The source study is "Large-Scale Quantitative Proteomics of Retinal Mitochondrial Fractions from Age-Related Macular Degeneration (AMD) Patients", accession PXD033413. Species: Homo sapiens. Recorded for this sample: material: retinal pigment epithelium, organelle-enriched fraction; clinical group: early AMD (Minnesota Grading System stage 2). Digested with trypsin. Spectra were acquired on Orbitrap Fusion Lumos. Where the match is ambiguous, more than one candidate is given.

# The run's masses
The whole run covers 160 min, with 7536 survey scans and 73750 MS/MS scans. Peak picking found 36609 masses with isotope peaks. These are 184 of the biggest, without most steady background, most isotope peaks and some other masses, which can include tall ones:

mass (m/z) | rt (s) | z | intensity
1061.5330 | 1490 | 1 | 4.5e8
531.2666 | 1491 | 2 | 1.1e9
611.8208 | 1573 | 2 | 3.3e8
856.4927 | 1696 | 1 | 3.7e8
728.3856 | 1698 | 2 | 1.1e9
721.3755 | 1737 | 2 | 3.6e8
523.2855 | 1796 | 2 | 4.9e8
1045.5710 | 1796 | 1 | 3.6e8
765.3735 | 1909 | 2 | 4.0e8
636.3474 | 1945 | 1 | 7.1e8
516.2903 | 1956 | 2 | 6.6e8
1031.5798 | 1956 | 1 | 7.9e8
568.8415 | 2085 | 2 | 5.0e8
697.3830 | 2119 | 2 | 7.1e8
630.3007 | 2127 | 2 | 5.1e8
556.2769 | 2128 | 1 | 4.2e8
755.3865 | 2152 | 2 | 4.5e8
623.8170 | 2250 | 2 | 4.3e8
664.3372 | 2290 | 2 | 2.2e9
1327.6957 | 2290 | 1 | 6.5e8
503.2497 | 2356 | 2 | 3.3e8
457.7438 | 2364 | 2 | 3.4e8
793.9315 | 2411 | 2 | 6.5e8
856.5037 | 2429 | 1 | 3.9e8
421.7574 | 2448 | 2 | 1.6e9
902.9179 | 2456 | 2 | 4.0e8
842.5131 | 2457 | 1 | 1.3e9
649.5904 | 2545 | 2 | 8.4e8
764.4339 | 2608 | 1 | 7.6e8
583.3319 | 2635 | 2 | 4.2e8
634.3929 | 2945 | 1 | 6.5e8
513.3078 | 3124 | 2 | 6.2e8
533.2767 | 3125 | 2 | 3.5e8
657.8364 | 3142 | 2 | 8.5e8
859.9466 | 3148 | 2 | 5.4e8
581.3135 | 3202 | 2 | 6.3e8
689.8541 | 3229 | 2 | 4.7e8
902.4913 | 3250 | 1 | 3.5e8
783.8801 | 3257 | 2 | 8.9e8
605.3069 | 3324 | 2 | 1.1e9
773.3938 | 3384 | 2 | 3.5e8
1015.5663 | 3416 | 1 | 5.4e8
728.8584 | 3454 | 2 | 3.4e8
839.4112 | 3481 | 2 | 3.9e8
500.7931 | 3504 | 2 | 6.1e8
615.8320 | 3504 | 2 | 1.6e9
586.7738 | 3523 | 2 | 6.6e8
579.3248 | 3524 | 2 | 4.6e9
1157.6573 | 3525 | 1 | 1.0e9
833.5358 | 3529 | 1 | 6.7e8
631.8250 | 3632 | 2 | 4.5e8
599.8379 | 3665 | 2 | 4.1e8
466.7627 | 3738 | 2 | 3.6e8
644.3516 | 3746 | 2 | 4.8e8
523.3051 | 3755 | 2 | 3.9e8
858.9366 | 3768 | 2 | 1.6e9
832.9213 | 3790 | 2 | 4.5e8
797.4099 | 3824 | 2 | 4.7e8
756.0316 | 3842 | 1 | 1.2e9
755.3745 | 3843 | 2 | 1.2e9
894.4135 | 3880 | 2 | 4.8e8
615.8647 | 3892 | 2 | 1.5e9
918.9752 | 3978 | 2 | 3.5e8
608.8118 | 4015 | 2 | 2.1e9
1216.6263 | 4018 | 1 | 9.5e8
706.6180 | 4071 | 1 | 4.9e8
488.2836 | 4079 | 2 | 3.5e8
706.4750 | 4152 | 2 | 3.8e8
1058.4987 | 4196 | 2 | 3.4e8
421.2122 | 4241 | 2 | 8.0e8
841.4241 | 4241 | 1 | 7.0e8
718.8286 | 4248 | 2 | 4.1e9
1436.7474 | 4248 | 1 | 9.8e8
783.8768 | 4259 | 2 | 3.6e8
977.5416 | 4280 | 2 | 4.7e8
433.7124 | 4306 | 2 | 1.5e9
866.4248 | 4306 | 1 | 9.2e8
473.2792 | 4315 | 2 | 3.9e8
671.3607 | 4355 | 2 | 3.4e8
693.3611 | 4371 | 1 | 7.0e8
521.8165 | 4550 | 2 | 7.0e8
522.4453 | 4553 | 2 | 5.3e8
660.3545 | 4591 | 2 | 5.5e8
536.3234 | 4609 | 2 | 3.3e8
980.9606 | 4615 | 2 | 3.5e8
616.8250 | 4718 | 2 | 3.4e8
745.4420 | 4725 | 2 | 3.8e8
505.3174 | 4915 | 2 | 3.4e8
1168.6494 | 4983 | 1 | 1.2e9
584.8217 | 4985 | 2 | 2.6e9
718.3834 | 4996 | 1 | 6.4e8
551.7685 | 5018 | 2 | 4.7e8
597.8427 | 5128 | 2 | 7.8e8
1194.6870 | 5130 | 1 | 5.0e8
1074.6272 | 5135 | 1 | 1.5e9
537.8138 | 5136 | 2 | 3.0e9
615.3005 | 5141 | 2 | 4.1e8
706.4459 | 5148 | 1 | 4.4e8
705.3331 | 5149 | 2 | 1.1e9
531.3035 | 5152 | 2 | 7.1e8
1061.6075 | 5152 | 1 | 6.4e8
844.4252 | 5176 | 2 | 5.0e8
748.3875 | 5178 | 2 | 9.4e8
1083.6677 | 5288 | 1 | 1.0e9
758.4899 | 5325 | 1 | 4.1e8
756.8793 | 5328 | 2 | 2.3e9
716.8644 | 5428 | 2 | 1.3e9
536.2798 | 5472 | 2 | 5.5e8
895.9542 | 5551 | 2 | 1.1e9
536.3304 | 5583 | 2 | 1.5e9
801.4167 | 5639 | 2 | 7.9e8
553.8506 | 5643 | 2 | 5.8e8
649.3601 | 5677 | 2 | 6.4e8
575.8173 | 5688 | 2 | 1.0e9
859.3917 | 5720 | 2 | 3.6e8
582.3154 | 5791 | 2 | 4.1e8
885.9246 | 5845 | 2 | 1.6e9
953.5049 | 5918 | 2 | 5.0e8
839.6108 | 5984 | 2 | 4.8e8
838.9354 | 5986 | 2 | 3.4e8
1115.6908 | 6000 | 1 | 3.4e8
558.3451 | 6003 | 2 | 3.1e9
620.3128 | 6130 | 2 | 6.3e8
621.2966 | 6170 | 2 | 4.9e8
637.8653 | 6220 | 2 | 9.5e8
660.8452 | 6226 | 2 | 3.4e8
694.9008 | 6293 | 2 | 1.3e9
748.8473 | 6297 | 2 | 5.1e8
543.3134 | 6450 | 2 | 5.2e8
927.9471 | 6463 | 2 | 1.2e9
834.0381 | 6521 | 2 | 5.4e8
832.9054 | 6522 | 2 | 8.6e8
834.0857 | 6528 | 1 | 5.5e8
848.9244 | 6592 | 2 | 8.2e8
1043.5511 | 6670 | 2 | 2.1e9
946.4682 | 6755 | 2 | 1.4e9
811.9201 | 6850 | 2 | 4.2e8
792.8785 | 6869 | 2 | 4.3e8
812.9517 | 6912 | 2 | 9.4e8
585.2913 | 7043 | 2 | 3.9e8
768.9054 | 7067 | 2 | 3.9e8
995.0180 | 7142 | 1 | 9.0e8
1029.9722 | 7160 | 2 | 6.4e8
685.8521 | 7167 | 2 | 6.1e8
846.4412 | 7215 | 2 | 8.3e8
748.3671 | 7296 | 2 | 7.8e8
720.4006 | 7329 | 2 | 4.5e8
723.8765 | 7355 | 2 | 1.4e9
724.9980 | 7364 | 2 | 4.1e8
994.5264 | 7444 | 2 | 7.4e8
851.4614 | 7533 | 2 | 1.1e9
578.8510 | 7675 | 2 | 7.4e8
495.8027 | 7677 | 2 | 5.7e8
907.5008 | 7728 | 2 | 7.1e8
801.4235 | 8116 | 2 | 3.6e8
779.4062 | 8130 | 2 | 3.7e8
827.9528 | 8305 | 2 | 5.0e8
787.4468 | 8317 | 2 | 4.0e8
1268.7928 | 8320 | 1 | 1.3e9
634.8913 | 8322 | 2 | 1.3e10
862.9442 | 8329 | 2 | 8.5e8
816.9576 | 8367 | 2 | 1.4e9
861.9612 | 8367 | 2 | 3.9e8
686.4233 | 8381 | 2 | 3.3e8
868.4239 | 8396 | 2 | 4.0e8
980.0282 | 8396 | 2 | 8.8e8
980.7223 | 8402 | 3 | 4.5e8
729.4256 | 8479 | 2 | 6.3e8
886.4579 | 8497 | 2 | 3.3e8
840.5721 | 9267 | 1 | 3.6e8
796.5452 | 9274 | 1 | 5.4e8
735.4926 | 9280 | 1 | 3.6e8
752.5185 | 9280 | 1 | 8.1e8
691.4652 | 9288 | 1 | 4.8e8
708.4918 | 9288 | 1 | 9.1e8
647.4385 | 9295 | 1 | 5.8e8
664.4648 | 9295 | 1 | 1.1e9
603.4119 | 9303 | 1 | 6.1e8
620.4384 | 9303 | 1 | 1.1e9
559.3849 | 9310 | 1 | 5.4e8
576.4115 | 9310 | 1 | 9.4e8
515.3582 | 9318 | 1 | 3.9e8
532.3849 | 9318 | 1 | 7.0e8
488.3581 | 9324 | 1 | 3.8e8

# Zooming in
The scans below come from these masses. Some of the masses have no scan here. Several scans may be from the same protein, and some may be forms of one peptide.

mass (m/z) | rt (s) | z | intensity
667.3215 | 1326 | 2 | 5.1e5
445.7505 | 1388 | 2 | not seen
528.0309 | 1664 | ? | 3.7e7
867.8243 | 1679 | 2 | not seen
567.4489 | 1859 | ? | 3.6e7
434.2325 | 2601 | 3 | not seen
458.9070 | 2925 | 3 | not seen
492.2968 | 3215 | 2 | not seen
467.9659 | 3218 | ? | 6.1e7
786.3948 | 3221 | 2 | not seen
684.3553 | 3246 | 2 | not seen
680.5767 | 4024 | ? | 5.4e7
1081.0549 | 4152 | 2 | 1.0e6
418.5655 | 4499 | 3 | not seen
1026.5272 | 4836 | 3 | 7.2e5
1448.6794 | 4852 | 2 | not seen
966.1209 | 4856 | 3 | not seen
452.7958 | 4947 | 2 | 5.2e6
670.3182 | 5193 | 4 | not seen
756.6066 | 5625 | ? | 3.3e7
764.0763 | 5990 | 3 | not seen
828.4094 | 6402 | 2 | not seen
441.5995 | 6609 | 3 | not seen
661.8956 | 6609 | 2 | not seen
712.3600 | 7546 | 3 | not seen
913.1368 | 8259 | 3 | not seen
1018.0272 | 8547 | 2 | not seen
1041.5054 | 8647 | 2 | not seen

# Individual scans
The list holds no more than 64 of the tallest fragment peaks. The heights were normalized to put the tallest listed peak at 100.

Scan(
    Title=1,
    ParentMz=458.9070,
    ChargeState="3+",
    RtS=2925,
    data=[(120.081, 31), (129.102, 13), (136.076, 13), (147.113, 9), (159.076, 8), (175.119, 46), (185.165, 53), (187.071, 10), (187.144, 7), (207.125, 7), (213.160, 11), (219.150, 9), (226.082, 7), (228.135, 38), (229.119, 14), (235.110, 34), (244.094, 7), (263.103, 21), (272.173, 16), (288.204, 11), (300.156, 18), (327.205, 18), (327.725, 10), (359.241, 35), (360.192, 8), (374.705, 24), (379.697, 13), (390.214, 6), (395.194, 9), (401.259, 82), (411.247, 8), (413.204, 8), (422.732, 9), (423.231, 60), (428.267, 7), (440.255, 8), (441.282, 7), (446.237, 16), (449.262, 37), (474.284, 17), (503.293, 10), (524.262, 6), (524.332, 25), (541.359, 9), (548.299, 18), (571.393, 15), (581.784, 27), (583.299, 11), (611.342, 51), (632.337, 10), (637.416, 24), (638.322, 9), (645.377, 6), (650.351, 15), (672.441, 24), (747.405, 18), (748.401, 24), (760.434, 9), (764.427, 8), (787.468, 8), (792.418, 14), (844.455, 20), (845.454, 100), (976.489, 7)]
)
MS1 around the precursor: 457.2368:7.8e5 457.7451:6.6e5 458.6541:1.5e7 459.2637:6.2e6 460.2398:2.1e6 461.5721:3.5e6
Peptide call: VLDAMPHHWIR
Assignment confidence: firm, 99%
Other contenders: nothing close
Protein: Diacylglycerol kinase epsilon (DGKE, P52429)
Labelled peaks:
y1: 175.12
a2: 185.17
b2: 213.16
y2: 288.20
int LDA: 300.16
y5(2+): 374.71
y6(2+): 423.23
y3: 474.28
y9(2+): 581.78
y4: 611.34
y10(2+): 638.32
y5: 748.40
y6: 845.45
y7: 976.49

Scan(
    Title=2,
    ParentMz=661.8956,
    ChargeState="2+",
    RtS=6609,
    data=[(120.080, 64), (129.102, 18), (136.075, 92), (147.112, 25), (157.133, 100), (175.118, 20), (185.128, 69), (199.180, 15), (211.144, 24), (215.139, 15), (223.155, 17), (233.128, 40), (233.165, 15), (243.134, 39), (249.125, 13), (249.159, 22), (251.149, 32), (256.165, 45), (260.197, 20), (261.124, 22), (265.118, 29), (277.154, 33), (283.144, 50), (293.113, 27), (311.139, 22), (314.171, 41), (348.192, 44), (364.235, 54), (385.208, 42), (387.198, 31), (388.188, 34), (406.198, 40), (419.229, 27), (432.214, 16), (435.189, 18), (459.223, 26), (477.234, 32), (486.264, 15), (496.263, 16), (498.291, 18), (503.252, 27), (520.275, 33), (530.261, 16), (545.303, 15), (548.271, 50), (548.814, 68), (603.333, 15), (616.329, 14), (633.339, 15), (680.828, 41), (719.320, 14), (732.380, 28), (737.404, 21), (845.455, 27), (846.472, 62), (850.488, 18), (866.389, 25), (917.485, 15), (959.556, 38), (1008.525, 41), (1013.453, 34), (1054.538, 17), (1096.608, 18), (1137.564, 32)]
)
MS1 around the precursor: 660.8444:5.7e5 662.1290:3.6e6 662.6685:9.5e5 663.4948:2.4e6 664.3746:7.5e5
Peptide call: LLHLMEILNVK
Assignment confidence: firm, 99%
Other contenders: nothing close
Protein: Protein IMPACT (IMPACT, Q9P2X3)
Labelled peaks:
y1-18: 129.10
y1: 147.11
a2: 199.18
b3: 364.24
y9(2+): 548.81
b6: 737.40
y7: 846.47
b7: 850.49
y8: 959.56
y9: 1096.61

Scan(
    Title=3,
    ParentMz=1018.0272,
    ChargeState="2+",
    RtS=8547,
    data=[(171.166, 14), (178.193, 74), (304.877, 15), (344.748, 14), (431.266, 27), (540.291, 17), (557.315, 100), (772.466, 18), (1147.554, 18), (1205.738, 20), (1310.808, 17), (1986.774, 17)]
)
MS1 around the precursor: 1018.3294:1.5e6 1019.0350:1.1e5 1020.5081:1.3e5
Peptide call: FVLALLDLFDSEDPRER
Assignment confidence: tentative, 60%
Other contenders: nothing close
Protein: Serine/threonine-protein phosphatase 2A 56 kDa regulatory subunit delta isoform (PPP2R5D, Q14738), if the peptide is right
Labelled peaks:
b4: 431.27
y4-17: 540.29
y4: 557.32
b7: 772.47

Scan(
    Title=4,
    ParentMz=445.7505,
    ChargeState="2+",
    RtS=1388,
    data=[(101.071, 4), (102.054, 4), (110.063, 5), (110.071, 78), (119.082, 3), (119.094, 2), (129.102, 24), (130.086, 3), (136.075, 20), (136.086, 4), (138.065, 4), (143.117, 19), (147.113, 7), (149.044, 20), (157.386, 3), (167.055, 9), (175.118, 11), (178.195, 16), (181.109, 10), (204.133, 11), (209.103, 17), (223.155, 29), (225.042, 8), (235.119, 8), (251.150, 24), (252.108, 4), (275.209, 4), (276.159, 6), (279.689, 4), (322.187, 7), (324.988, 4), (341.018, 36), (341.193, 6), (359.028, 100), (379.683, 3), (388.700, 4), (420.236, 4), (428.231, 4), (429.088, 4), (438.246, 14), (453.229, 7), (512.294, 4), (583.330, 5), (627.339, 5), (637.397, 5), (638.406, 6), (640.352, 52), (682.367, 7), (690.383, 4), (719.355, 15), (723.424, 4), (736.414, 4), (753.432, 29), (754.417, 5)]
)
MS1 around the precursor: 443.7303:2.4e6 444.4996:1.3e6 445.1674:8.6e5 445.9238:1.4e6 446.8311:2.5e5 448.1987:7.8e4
Peptide call: HLGAHLSR
Assignment confidence: firm, 99%
Other contenders: nothing close
Protein: Arf-GAP with GTPase, ANK repeat and PH domain-containing protein 3 (AGAP3, Q96P47)
Labelled peaks:
imm(H): 110.07
y1: 175.12
a2: 223.16
b2: 251.15
int AHL: 322.19
y4: 512.29
y5: 583.33
y6: 640.35
y7-17: 736.41
y7: 753.43

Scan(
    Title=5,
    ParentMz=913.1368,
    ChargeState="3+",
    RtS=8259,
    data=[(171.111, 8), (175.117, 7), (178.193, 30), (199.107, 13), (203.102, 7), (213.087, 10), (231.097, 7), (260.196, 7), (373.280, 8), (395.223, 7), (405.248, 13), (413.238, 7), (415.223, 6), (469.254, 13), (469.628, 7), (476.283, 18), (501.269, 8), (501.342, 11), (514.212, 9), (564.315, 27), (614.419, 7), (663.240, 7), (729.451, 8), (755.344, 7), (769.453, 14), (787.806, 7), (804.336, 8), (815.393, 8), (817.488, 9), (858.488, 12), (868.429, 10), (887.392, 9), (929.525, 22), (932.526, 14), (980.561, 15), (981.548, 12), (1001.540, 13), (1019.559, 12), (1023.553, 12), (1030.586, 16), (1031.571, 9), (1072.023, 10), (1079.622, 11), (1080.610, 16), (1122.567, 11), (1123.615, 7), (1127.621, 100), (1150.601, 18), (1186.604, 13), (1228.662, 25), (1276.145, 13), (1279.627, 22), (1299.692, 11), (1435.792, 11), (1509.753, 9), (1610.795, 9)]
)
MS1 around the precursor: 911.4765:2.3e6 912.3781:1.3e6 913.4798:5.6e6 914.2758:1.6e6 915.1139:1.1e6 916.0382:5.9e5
Peptide call: APPPLPPVYSMETETPTAEDIQLLK
Assignment confidence: firm, 99%
Other contenders: nothing close
Protein: Serine/threonine-protein phosphatase 2A 56 kDa regulatory subunit delta isoform (PPP2R5D, Q14738)
Labelled peaks:
int TP-28: 171.11
int TP: 199.11
int ET-28: 203.10
int ET-18: 213.09
int ET: 231.10
y2: 260.20
y3: 373.28
int PPPL: 405.25
b5: 476.28
y4: 501.34
int PTAED: 514.21
y10(2+): 564.32
y5: 614.42
y6: 729.45
b8: 769.45
y7: 858.49
y8: 929.53
b9: 932.53
b10-18: 1001.54
b10: 1019.56
y9: 1030.59
y20-18(2+): 1122.57
y10: 1127.62
b11: 1150.60
y11: 1228.66
y23-18(2+): 1276.15
b12: 1279.63
b14: 1509.75
b15: 1610.80

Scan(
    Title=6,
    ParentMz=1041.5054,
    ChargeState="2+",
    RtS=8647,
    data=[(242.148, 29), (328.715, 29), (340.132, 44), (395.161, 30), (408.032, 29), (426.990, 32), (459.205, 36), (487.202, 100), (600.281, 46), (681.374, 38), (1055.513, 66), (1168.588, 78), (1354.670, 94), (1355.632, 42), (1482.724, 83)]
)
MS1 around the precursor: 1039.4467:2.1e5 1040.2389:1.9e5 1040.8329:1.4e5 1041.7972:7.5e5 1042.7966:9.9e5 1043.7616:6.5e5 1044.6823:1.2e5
Peptide call: C[Pyro-carbamidomethyl]PVFLQWLDC[Carbamidomethyl]VHQLQR
Assignment confidence: tentative, 40%
Other contenders: nothing close
Protein: Phosphatidylinositol-3,5-bisphosphate 3-phosphatase MTMR3 (MTMR3, Q13615), if the peptide is right
Labelled peaks:
int LQ: 242.15
b3: 340.13
a4: 459.21
b4: 487.20
b5: 600.28
y5: 681.37
y8: 1055.51
y9: 1168.59
y10: 1354.67
y11: 1482.72

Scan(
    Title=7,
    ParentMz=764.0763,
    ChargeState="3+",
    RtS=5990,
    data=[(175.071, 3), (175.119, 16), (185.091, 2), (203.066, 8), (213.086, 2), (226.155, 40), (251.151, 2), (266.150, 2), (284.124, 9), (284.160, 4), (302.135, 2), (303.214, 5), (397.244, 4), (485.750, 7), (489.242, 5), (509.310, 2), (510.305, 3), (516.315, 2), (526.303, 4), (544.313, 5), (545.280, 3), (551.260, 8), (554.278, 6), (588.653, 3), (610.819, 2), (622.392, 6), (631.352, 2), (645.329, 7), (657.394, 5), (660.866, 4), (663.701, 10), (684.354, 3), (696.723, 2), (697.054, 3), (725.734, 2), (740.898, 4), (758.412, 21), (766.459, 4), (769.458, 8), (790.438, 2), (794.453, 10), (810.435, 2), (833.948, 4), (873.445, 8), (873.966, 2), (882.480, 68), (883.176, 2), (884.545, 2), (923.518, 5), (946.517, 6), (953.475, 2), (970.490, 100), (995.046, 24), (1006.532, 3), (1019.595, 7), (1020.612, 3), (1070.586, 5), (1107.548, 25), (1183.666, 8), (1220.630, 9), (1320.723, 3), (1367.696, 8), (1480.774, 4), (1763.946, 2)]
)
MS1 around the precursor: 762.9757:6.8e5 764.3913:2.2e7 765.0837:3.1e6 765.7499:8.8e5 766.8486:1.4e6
Peptide call: DSVPKPSVLFLHPDLGVGGAER
Assignment confidence: firm, 99%
Other contenders: nothing close
Protein: Alpha-1,3/1,6-mannosyltransferase ALG2 (ALG2, Q9H553)
Labelled peaks:
a2: 175.07
y1: 175.12
int PS: 185.09
b2: 203.07
int PD: 213.09
int PK: 226.16
int LH: 251.15
int SVP-18: 266.15
b3-18: 284.12
int SVP: 284.16
b3: 302.14
int PSVL: 397.24
y10(2+): 485.75
y5: 489.24
int PKPSV: 509.31
int PSVLF: 544.31
y11-18(2+): 545.28
y11(2+): 554.28
y12(2+): 610.82
int PKPSVL: 622.39
y7: 645.33
int PSVLFL: 657.39
b12(2+): 660.87
y19(3+): 663.70
y13(2+): 684.35
y20(3+): 696.72
y20(3+) 13C: 697.05
y21(3+): 725.73
y14(2+): 740.90
y8: 758.41
y15(2+): 790.44
b8: 810.44
y16(2+): 833.95
y9: 873.45
y17-17(2+): 873.97
y17(2+): 882.48
b9: 923.52
y18(2+): 946.52
y10-17: 953.48
y10: 970.49
y19(2+): 995.05
b10: 1070.59
y11: 1107.55
b11: 1183.67
y12: 1220.63
b12: 1320.72
y13: 1367.70
y14: 1480.77
y17: 1763.95

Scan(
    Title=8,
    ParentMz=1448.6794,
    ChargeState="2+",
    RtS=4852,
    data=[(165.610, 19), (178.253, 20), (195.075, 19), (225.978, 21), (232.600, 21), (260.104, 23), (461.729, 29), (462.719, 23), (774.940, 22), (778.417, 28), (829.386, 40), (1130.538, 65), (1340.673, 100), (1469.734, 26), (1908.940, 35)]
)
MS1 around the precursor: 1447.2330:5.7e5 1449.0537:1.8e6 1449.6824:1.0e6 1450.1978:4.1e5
Peptide call: DAVNQMAVC[Carbamidomethyl]PGNAVEPLPSNSENLQNK
Assignment confidence: tentative, 60%
Other contenders: nothing close
Protein: Multiple PDZ domain protein (MPDZ, O75970), if the peptide is right
Labelled peaks:
int QM: 260.10
b8: 829.39
y10: 1130.54
y12: 1340.67
y13: 1469.73

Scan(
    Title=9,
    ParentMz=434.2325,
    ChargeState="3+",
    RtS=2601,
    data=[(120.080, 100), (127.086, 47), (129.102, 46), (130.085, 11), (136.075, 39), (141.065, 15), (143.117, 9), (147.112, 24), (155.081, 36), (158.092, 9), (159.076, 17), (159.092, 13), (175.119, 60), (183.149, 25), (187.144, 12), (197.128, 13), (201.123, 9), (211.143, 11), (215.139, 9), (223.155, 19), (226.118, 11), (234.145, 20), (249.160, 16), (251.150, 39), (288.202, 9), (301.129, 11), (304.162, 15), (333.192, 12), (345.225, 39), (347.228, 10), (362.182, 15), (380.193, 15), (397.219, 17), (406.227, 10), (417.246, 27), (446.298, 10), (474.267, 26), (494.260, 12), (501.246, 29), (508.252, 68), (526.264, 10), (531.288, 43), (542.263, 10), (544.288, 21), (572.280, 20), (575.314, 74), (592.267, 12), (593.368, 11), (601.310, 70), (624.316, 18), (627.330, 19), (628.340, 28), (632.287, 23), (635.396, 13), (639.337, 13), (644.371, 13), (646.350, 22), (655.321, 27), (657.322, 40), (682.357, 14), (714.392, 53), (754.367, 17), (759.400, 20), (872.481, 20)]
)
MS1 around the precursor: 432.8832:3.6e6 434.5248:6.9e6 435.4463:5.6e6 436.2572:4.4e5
Peptide call: ADNKLDINLER
Assignment confidence: firm, 99%
Other contenders: nothing close
Protein: Coiled-coil domain-containing protein 90B, mitochondrial (CCDC90B, Q9GZT6)
Labelled peaks:
y1-17: 158.09
a2: 159.08
y1: 175.12
y2: 304.16
y3: 417.25
y4: 531.29
y5: 644.37
b6: 657.32
y6: 759.40
y7: 872.48

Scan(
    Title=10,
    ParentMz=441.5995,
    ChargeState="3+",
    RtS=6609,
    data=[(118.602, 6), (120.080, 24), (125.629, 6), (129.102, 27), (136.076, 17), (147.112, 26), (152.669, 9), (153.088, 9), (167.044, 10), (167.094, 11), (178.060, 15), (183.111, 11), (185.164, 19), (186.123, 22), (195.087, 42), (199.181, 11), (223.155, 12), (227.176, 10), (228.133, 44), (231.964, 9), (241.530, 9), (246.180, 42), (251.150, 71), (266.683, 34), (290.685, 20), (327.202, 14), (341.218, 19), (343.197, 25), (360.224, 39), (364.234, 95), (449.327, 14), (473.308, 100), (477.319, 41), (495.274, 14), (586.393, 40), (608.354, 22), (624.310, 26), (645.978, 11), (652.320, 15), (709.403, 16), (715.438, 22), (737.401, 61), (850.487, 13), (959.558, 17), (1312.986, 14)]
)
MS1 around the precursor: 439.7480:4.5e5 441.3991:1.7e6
The same neutral mass as scan 2, at another charge and at about the same time. The peaks in common include scan 2's b3, b6, b7, y1 and y8.
Peptide call: LLHLMEILNVK
Assignment confidence: firm, 99%
Other contenders: nothing close
Protein: Protein IMPACT (IMPACT, Q9P2X3)
Labelled peaks:
y1-18: 129.10
y1: 147.11
a2: 199.18
int LH-28: 223.16
b2: 227.18
int LN: 228.13
y2: 246.18
int LH: 251.15
int LNV: 327.20
int ILN: 341.22
y3-17: 343.20
y3: 360.22
b3: 364.23
y4: 473.31
b4: 477.32
int LHLM: 495.27
y5: 586.39
b5: 608.35
a6: 709.40
y6: 715.44
b6: 737.40
b7: 850.49
y8: 959.56

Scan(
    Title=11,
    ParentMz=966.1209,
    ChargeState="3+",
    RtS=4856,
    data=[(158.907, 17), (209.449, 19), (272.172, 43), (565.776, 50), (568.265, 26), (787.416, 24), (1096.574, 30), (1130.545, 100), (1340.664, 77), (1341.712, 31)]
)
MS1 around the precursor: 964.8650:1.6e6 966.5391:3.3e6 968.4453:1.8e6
Peptide call: DAVNQMAVC[Carbamidomethyl]PGNAVEPLPSNSENLQNK
Assignment confidence: tentative, 60%
Other contenders: nothing close
Protein: Multiple PDZ domain protein (MPDZ, O75970), if the peptide is right
Labelled peaks:
y10(2+): 565.78
y10: 1130.55
y12: 1340.66

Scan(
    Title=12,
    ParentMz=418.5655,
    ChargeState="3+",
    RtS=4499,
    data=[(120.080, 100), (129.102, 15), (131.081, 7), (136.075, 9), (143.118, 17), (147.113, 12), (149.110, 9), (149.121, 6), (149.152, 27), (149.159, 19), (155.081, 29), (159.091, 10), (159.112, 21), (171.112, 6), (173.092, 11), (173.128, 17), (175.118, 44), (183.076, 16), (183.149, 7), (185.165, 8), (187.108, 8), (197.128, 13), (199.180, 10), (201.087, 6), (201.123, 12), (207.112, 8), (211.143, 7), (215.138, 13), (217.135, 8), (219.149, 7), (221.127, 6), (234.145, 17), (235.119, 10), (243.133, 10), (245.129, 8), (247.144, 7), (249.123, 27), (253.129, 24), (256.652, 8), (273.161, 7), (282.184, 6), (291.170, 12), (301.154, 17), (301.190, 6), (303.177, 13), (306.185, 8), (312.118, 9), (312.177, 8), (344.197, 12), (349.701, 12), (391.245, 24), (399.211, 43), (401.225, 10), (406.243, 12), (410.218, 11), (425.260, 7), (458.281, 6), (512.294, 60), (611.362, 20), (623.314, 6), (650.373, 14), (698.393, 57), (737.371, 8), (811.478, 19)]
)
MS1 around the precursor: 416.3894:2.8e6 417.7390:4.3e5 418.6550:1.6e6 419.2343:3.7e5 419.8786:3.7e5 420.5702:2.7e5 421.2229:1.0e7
Peptide call: EAEILSVLSHR
Assignment confidence: firm, 99%
Other contenders: nothing close
Protein: Mitogen-activated protein kinase kinase kinase 20 (MAP3K20, Q9NYL2)
Labelled peaks:
a2: 173.09
y1: 175.12
b2-18: 183.08
b2: 201.09
y4(2+): 256.65
y5(2+): 306.19
b3-18: 312.12
y2: 312.18
y6(2+): 349.70
y3: 399.21
y7(2+): 406.24
y4: 512.29
y5: 611.36
y6: 698.39
y7: 811.48

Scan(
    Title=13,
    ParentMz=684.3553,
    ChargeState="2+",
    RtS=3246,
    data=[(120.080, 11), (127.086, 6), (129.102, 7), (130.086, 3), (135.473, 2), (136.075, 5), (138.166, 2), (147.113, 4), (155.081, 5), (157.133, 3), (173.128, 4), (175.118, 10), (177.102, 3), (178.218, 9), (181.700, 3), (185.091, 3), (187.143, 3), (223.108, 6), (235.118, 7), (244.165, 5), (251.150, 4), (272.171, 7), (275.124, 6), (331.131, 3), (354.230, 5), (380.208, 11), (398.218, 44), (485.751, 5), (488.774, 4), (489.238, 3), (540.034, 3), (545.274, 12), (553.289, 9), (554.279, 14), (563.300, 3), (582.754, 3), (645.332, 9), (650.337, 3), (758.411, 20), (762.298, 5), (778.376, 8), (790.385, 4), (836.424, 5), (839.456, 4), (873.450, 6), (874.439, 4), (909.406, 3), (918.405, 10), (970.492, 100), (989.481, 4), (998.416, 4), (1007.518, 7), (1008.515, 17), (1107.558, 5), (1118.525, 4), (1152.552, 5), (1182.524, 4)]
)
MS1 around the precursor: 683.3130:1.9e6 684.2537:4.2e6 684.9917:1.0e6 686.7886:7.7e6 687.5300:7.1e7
Relative to scan 7, the neutral mass is about 922.51 Da lighter. Shared peaks include scan 7's y5, y7, y8, y9, y10, y10(2+), y11 and y11(2+). Moved by the same mass: that scan's b12 to 398.22 (b3 here).
Peptide call: FLHPDLGVGGAER
Assignment confidence: firm, 99%
Other contenders: nothing close
Protein: Alpha-1,3/1,6-mannosyltransferase ALG2 (ALG2, Q9H553)
Labelled peaks:
imm(F): 120.08
y1: 175.12
int HP: 235.12
int LH: 251.15
b3-18: 380.21
b3: 398.22
y10(2+): 485.75
y5: 489.24
y11-18(2+): 545.27
y11(2+): 554.28
y7: 645.33
y8: 758.41
y9: 873.45
y10: 970.49
y11: 1107.56

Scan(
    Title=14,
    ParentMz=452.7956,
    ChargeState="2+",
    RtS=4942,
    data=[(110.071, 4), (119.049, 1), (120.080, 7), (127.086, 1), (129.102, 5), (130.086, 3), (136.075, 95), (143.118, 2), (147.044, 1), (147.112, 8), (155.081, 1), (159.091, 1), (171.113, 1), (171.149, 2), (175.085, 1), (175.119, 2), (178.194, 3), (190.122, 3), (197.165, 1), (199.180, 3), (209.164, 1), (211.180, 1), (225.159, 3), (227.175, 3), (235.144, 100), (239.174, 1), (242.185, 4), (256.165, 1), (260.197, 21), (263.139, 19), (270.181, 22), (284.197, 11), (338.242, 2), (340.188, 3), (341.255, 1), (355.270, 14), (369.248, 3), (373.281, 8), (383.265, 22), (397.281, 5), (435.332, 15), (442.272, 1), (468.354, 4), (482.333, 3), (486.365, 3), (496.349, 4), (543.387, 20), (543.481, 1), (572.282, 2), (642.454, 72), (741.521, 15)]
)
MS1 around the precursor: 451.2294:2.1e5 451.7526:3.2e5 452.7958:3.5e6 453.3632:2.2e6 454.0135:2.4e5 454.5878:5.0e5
Peptide call: YVVGLIIK
Assignment confidence: firm, 99%
Other contenders: nothing close
Protein: Exportin-1 (XPO1, O14980)
Labelled peaks:
y1-18: 129.10
y1-17: 130.09
imm(Y): 136.08
int GL-28: 143.12
y1: 147.11
int GL: 171.11
int LI-28: 199.18
int LI: 227.18
a2: 235.14
y2-18: 242.19
int VVG: 256.17
y2: 260.20
b2: 263.14
int VGL: 270.18
int GLI: 284.20
y3-18: 355.27
int VVGL: 369.25
y3: 373.28
int VGLI: 383.27
int GLII: 397.28
y4-18: 468.35
y4: 486.37
y5: 543.39
y6: 642.45
y7: 741.52

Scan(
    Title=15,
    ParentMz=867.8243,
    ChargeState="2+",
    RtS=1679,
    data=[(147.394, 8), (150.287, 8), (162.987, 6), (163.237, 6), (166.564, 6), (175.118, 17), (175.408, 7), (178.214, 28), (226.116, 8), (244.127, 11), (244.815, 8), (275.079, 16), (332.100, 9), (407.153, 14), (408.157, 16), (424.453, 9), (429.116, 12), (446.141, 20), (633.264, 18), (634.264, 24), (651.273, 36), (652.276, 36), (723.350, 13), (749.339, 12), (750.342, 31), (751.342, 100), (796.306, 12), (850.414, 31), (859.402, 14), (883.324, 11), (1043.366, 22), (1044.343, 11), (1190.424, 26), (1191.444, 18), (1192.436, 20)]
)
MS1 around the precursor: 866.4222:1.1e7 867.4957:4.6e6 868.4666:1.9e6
Peptide call: NC[Carbamidomethyl]GNVFC[Carbamidomethyl]SSC[Carbamidomethyl]C[Carbamidomethyl]NQK
Assignment confidence: firm, 99%
Other contenders: nothing close
Protein: Phosphatidylinositol-3,5-bisphosphate 3-phosphatase MTMR3 (MTMR3, Q13615)
Labelled peaks:
b2: 275.08
b3: 332.10
b4-17: 429.12
b4: 446.14
y6: 796.31
y7: 883.32
y8: 1043.37
y9: 1190.42

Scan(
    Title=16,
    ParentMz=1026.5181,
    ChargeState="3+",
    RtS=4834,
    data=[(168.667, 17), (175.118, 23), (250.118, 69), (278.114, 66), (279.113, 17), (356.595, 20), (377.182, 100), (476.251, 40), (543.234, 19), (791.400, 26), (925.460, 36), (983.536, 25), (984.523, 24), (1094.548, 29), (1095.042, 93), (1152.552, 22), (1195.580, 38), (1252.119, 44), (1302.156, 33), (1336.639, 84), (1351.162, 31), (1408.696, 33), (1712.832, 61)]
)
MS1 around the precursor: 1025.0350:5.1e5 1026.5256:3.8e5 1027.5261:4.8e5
Peptide call: NYVVVLSDGPALHPAHAPQISYTGPSSSGR
Assignment confidence: good, 90%
Other contenders: nothing close
Protein: Cytoplasmic protein NCK2 (NCK2, O43639)
Labelled peaks:
y1: 175.12
a2: 250.12
b2: 278.11
b3: 377.18
b4: 476.25
y22(2+): 1094.55
y24(2+): 1195.58
y25(2+): 1252.12
y13: 1336.64
y17: 1712.83

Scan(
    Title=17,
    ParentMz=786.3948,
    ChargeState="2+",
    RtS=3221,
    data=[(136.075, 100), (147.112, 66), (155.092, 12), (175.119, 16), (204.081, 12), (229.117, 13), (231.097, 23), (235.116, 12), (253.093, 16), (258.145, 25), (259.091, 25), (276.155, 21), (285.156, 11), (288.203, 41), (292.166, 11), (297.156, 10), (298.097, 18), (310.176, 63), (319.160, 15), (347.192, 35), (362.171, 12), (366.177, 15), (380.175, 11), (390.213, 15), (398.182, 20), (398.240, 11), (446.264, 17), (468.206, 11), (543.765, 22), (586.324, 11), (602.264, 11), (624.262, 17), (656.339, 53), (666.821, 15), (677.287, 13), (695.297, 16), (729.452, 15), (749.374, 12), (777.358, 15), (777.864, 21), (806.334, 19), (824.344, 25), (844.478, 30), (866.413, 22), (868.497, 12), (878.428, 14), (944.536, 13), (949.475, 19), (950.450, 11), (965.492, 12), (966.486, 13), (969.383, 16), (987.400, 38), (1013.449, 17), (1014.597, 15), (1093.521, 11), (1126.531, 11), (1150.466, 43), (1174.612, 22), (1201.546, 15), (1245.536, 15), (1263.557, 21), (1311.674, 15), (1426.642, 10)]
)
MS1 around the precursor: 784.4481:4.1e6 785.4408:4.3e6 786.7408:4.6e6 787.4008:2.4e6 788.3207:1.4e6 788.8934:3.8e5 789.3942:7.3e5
Peptide call: YPHC[Carbamidomethyl]AVN[Deamidated]GLLVAEK
Assignment confidence: firm, 99%
Other contenders: nothing close
Protein: ER membrane protein complex subunit 8 (EMC8, O43402)
Labelled peaks:
imm(Y): 136.08
y1: 147.11
y2-18: 258.15
y2: 276.16
y3: 347.19
b3-18: 380.18
b3: 398.18
y4: 446.26
y12(2+): 656.34
y7: 729.45
y8: 844.48
b9: 1013.45
b10: 1126.53
y11: 1174.61
y12: 1311.67

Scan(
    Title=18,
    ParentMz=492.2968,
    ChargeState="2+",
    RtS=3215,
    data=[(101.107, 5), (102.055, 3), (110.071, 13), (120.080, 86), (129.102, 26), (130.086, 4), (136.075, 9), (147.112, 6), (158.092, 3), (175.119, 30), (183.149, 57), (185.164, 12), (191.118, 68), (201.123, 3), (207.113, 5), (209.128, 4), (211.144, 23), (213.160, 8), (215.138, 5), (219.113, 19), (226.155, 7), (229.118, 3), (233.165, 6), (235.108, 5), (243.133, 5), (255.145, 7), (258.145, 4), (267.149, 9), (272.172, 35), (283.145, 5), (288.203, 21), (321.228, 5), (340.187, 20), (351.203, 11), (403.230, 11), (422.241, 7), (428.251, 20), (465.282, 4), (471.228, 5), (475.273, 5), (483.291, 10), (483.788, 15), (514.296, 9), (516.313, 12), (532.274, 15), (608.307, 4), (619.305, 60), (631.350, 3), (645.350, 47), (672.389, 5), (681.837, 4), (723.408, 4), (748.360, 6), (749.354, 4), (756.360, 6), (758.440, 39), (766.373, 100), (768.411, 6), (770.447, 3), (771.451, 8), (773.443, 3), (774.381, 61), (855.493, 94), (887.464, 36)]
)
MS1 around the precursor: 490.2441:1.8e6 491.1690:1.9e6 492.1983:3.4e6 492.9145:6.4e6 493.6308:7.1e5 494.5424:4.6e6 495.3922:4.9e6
Peptide call: [Acetyl]-LSPKDILR
Assignment confidence: fair, 65%
Other contenders: nothing close
Protein: Sulfotransferase 1B1 (SULT1B1, O43704), if the peptide is right
Labelled peaks:
imm(K): 101.11
y1-17: 158.09
y1: 175.12
a2: 215.14
b2: 243.13
y2: 288.20
b3: 340.19
parent-18(2+): 483.29
parent-17(2+): 483.79
y4: 516.31
Apparently also in the isolation window: AFFSEVER (2+, m/z 492.74): b2 219.11, y3 403.23, y4 532.27, y5 619.31, y6 766.37

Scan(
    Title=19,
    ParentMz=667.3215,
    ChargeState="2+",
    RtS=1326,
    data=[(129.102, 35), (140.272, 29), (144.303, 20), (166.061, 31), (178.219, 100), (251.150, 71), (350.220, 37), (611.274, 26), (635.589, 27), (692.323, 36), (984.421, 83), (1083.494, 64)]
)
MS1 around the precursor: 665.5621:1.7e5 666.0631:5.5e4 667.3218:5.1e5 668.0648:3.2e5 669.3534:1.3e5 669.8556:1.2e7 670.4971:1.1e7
Peptide call: IHVYEHHENR
Assignment confidence: good, 85%
Other contenders: nothing close
Protein: ER membrane protein complex subunit 8 (EMC8, O43402)
Labelled peaks:
b2: 251.15
b3: 350.22
y5: 692.32
y7: 984.42
y8: 1083.49

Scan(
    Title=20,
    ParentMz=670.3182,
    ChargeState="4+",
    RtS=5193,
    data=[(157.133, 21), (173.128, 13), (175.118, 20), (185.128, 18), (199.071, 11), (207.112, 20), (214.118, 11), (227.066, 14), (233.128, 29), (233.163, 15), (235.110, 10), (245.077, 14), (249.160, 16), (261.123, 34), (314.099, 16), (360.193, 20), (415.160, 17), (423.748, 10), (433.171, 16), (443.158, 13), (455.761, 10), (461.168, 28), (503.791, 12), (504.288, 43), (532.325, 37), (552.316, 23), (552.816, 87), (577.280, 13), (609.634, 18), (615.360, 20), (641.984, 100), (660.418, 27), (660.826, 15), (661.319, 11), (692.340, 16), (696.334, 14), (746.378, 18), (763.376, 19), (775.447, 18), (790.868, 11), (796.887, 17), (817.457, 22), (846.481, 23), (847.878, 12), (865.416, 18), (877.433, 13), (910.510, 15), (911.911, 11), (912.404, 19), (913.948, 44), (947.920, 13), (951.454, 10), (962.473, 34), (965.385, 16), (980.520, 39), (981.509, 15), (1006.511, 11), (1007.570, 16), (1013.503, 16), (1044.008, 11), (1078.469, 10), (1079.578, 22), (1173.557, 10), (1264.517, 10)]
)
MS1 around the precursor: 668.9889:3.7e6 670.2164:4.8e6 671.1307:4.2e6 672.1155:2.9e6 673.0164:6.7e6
Peptide call: EDSFLYPPHSC[Carbamidomethyl]EEAGLADKPLFR
Assignment confidence: firm, 99%
Other contenders: nothing close
Protein: Multiple PDZ domain protein (MPDZ, O75970)
Labelled peaks:
y1: 175.12
b2-18: 227.07
b2: 245.08
b3-18: 314.10
y7(2+): 423.75
b4-18: 461.17
y4: 532.33
y15(3+): 577.28
y16(3+): 609.63
y17(3+): 641.98
y5: 660.42
y18(3+): 696.33
y6: 775.45
y14(2+): 796.89
y7: 846.48
y15(2+): 865.42
y16(2+): 913.95
y17(2+): 962.47
y18(2+): 1044.01

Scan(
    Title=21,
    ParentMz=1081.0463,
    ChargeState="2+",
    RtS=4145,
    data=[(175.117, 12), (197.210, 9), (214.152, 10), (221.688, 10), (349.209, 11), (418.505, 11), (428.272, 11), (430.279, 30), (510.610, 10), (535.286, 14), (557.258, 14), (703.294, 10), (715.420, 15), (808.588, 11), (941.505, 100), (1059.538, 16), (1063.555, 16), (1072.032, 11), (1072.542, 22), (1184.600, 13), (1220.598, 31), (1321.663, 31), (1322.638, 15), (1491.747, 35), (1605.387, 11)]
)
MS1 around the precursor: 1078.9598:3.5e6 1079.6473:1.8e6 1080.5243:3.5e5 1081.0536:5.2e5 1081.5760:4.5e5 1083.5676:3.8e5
Peptide call: TPEASAIGLHQDPELGDAALR
Assignment confidence: good, 90%
Other contenders: nothing close
Protein: Phosphatidylinositol-3,5-bisphosphate 3-phosphatase MTMR3 (MTMR3, Q13615)
Labelled peaks:
y1: 175.12
y4: 430.28
b6: 557.26
y7: 715.42
y9: 941.51
parent-18(2+): 1072.03
parent-17(2+): 1072.54
y11: 1184.60
b12: 1220.60
y12: 1321.66
y14: 1491.75

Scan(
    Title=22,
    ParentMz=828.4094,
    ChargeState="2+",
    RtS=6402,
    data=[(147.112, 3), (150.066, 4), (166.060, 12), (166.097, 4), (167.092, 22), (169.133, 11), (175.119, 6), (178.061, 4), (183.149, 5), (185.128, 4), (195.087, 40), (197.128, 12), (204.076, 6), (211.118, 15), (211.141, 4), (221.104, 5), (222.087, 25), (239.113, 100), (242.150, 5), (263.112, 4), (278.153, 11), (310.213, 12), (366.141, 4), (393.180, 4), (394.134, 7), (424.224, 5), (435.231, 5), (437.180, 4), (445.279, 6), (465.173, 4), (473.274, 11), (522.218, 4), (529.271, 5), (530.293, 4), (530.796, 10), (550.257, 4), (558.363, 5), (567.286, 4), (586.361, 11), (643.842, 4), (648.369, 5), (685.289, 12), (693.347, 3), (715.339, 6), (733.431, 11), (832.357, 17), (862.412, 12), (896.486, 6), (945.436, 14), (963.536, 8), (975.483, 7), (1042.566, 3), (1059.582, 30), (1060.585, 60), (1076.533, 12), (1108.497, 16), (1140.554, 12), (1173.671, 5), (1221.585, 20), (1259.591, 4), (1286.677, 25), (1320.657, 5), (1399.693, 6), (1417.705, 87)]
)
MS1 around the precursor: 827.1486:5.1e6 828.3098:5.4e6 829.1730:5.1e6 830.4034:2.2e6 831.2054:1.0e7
Peptide call: THPVLYLFYEDMK
Assignment confidence: firm, 99%
Other contenders: nothing close
Protein: Sulfotransferase 1A1 (SULT1A1, P50225) (or a close relative)
Labelled peaks:
y1: 147.11
int PV-28: 169.13
int PV: 197.13
a2: 211.12
b2-18: 221.10
b2: 239.11
y2: 278.15
int PVL: 310.21
y3: 393.18
int YLF: 424.22
b4: 435.23
int PVLY: 473.27
y4: 522.22
int PVLYL: 586.36
y5: 685.29
int PVLYLF: 733.43
y6: 832.36
y7: 945.44
y8: 1108.50
y9: 1221.59
y10: 1320.66
y11-18: 1399.69
y11: 1417.71

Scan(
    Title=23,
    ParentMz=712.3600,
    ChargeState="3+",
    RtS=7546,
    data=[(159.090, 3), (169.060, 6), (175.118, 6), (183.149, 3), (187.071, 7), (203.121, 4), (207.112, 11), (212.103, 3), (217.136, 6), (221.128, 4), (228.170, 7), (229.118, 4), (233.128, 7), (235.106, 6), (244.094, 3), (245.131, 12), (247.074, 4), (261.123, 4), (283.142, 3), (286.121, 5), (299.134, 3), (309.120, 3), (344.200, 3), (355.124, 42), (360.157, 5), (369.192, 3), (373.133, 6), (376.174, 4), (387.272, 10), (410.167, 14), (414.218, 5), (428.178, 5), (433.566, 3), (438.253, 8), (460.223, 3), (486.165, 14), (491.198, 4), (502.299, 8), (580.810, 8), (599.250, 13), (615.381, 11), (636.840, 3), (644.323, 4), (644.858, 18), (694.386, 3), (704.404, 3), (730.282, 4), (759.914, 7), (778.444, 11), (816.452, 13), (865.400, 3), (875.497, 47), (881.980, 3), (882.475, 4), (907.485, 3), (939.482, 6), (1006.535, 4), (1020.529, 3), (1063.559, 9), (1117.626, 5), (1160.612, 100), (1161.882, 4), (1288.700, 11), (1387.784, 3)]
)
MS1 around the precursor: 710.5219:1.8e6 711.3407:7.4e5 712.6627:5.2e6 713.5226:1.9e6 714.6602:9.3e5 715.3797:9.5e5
Peptide call: EGADMLMVKPGMPYLDIVR
Assignment confidence: firm, 99%
Other contenders: nothing close
Protein: Delta-aminolevulinic acid dehydratase (ALAD, P13716)
Labelled peaks:
b2-18: 169.06
y1: 175.12
b2: 187.07
int ML-28: 217.14
int VK: 228.17
int LD: 229.12
int PY-28: 233.13
int GAD: 244.09
int ML: 245.13
int DM: 247.07
int PY: 261.12
int PGM: 286.12
int LMV: 344.20
b4-18: 355.12
int DML: 360.16
b4: 373.13
int MLM: 376.17
y3: 387.27
int KPGM: 414.22
y7(2+): 438.25
b5-18: 486.17
int DMLM: 491.20
y4: 502.30
y10(2+): 580.81
b6-18: 599.25
y5: 615.38
y11(2+): 644.86
y12(2+): 694.39
b7-18: 730.28
y13(2+): 759.91
y6: 778.44
y14(2+): 816.45
y7: 875.50
y15(2+): 881.98
y15(2+) 13C: 882.48
y16(2+): 939.48
y8: 1006.54
y9: 1063.56
y10: 1160.61
y11: 1288.70
y12: 1387.78

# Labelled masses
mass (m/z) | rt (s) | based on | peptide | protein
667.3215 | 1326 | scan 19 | IHVYEHHENR | EMC8
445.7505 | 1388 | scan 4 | HLGAHLSR | AGAP3
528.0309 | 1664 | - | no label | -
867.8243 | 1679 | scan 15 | NC[Carbamidomethyl]GNVFC[Carbamidomethyl]SSC[Carbamidomethyl]C[Carbamidomethyl]NQK | MTMR3
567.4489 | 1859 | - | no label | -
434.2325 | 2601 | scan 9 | ADNKLDINLER | CCDC90B
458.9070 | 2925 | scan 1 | VLDAMPHHWIR | DGKE
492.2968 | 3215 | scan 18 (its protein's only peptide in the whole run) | [Acetyl]-LSPKDILR (uncertain) | SULT1B1, if the peptide is right (rests on one peptide)
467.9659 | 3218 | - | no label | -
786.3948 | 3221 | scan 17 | YPHC[Carbamidomethyl]AVN[Deamidated]GLLVAEK | EMC8
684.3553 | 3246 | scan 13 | FLHPDLGVGGAER | ALG2
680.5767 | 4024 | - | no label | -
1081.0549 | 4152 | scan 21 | TPEASAIGLHQDPELGDAALR | MTMR3
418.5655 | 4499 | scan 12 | EAEILSVLSHR | MAP3K20
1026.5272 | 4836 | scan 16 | NYVVVLSDGPALHPAHAPQISYTGPSSSGR | NCK2
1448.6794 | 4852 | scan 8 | DAVNQMAVC[Carbamidomethyl]PGNAVEPLPSNSENLQNK (uncertain) | MPDZ, if the peptide is right
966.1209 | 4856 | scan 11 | DAVNQMAVC[Carbamidomethyl]PGNAVEPLPSNSENLQNK (uncertain) | MPDZ, if the peptide is right
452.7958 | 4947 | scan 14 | YVVGLIIK | XPO1
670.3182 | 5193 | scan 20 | EDSFLYPPHSC[Carbamidomethyl]EEAGLADKPLFR | MPDZ
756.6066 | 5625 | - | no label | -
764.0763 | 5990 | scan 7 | DSVPKPSVLFLHPDLGVGGAER | ALG2
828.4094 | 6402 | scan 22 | THPVLYLFYEDMK | SULT1A1 (or a close relative)
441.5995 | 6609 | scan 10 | LLHLMEILNVK | IMPACT
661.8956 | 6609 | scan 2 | LLHLMEILNVK | IMPACT
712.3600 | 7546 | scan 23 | EGADMLMVKPGMPYLDIVR | ALAD
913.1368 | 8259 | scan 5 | APPPLPPVYSMETETPTAEDIQLLK | PPP2R5D
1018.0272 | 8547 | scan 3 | FVLALLDLFDSEDPRER (uncertain) | PPP2R5D, if the peptide is right
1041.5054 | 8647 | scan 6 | C[Pyro-carbamidomethyl]PVFLQWLDC[Carbamidomethyl]VHQLQR (only a guess) | MTMR3, if the peptide is right

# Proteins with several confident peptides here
- Scans 7 and 13: 2 peptides of Alpha-1,3/1,6-mannosyltransferase ALG2 (ALG2, Q9H553). These scans cover residues 10-31 of its 416 residues.
- Scans 15 and 21: 2 peptides of Phosphatidylinositol-3,5-bisphosphate 3-phosphatase MTMR3 (MTMR3, Q13615). These scans cover residues 731-751 and 1143-1156 of its 1198 residues. Scan 6 may belong here too.
- Scans 17 and 19: 2 peptides of ER membrane protein complex subunit 8 (EMC8, O43402). These scans cover residues 21-34 and 141-150 of its 210 residues.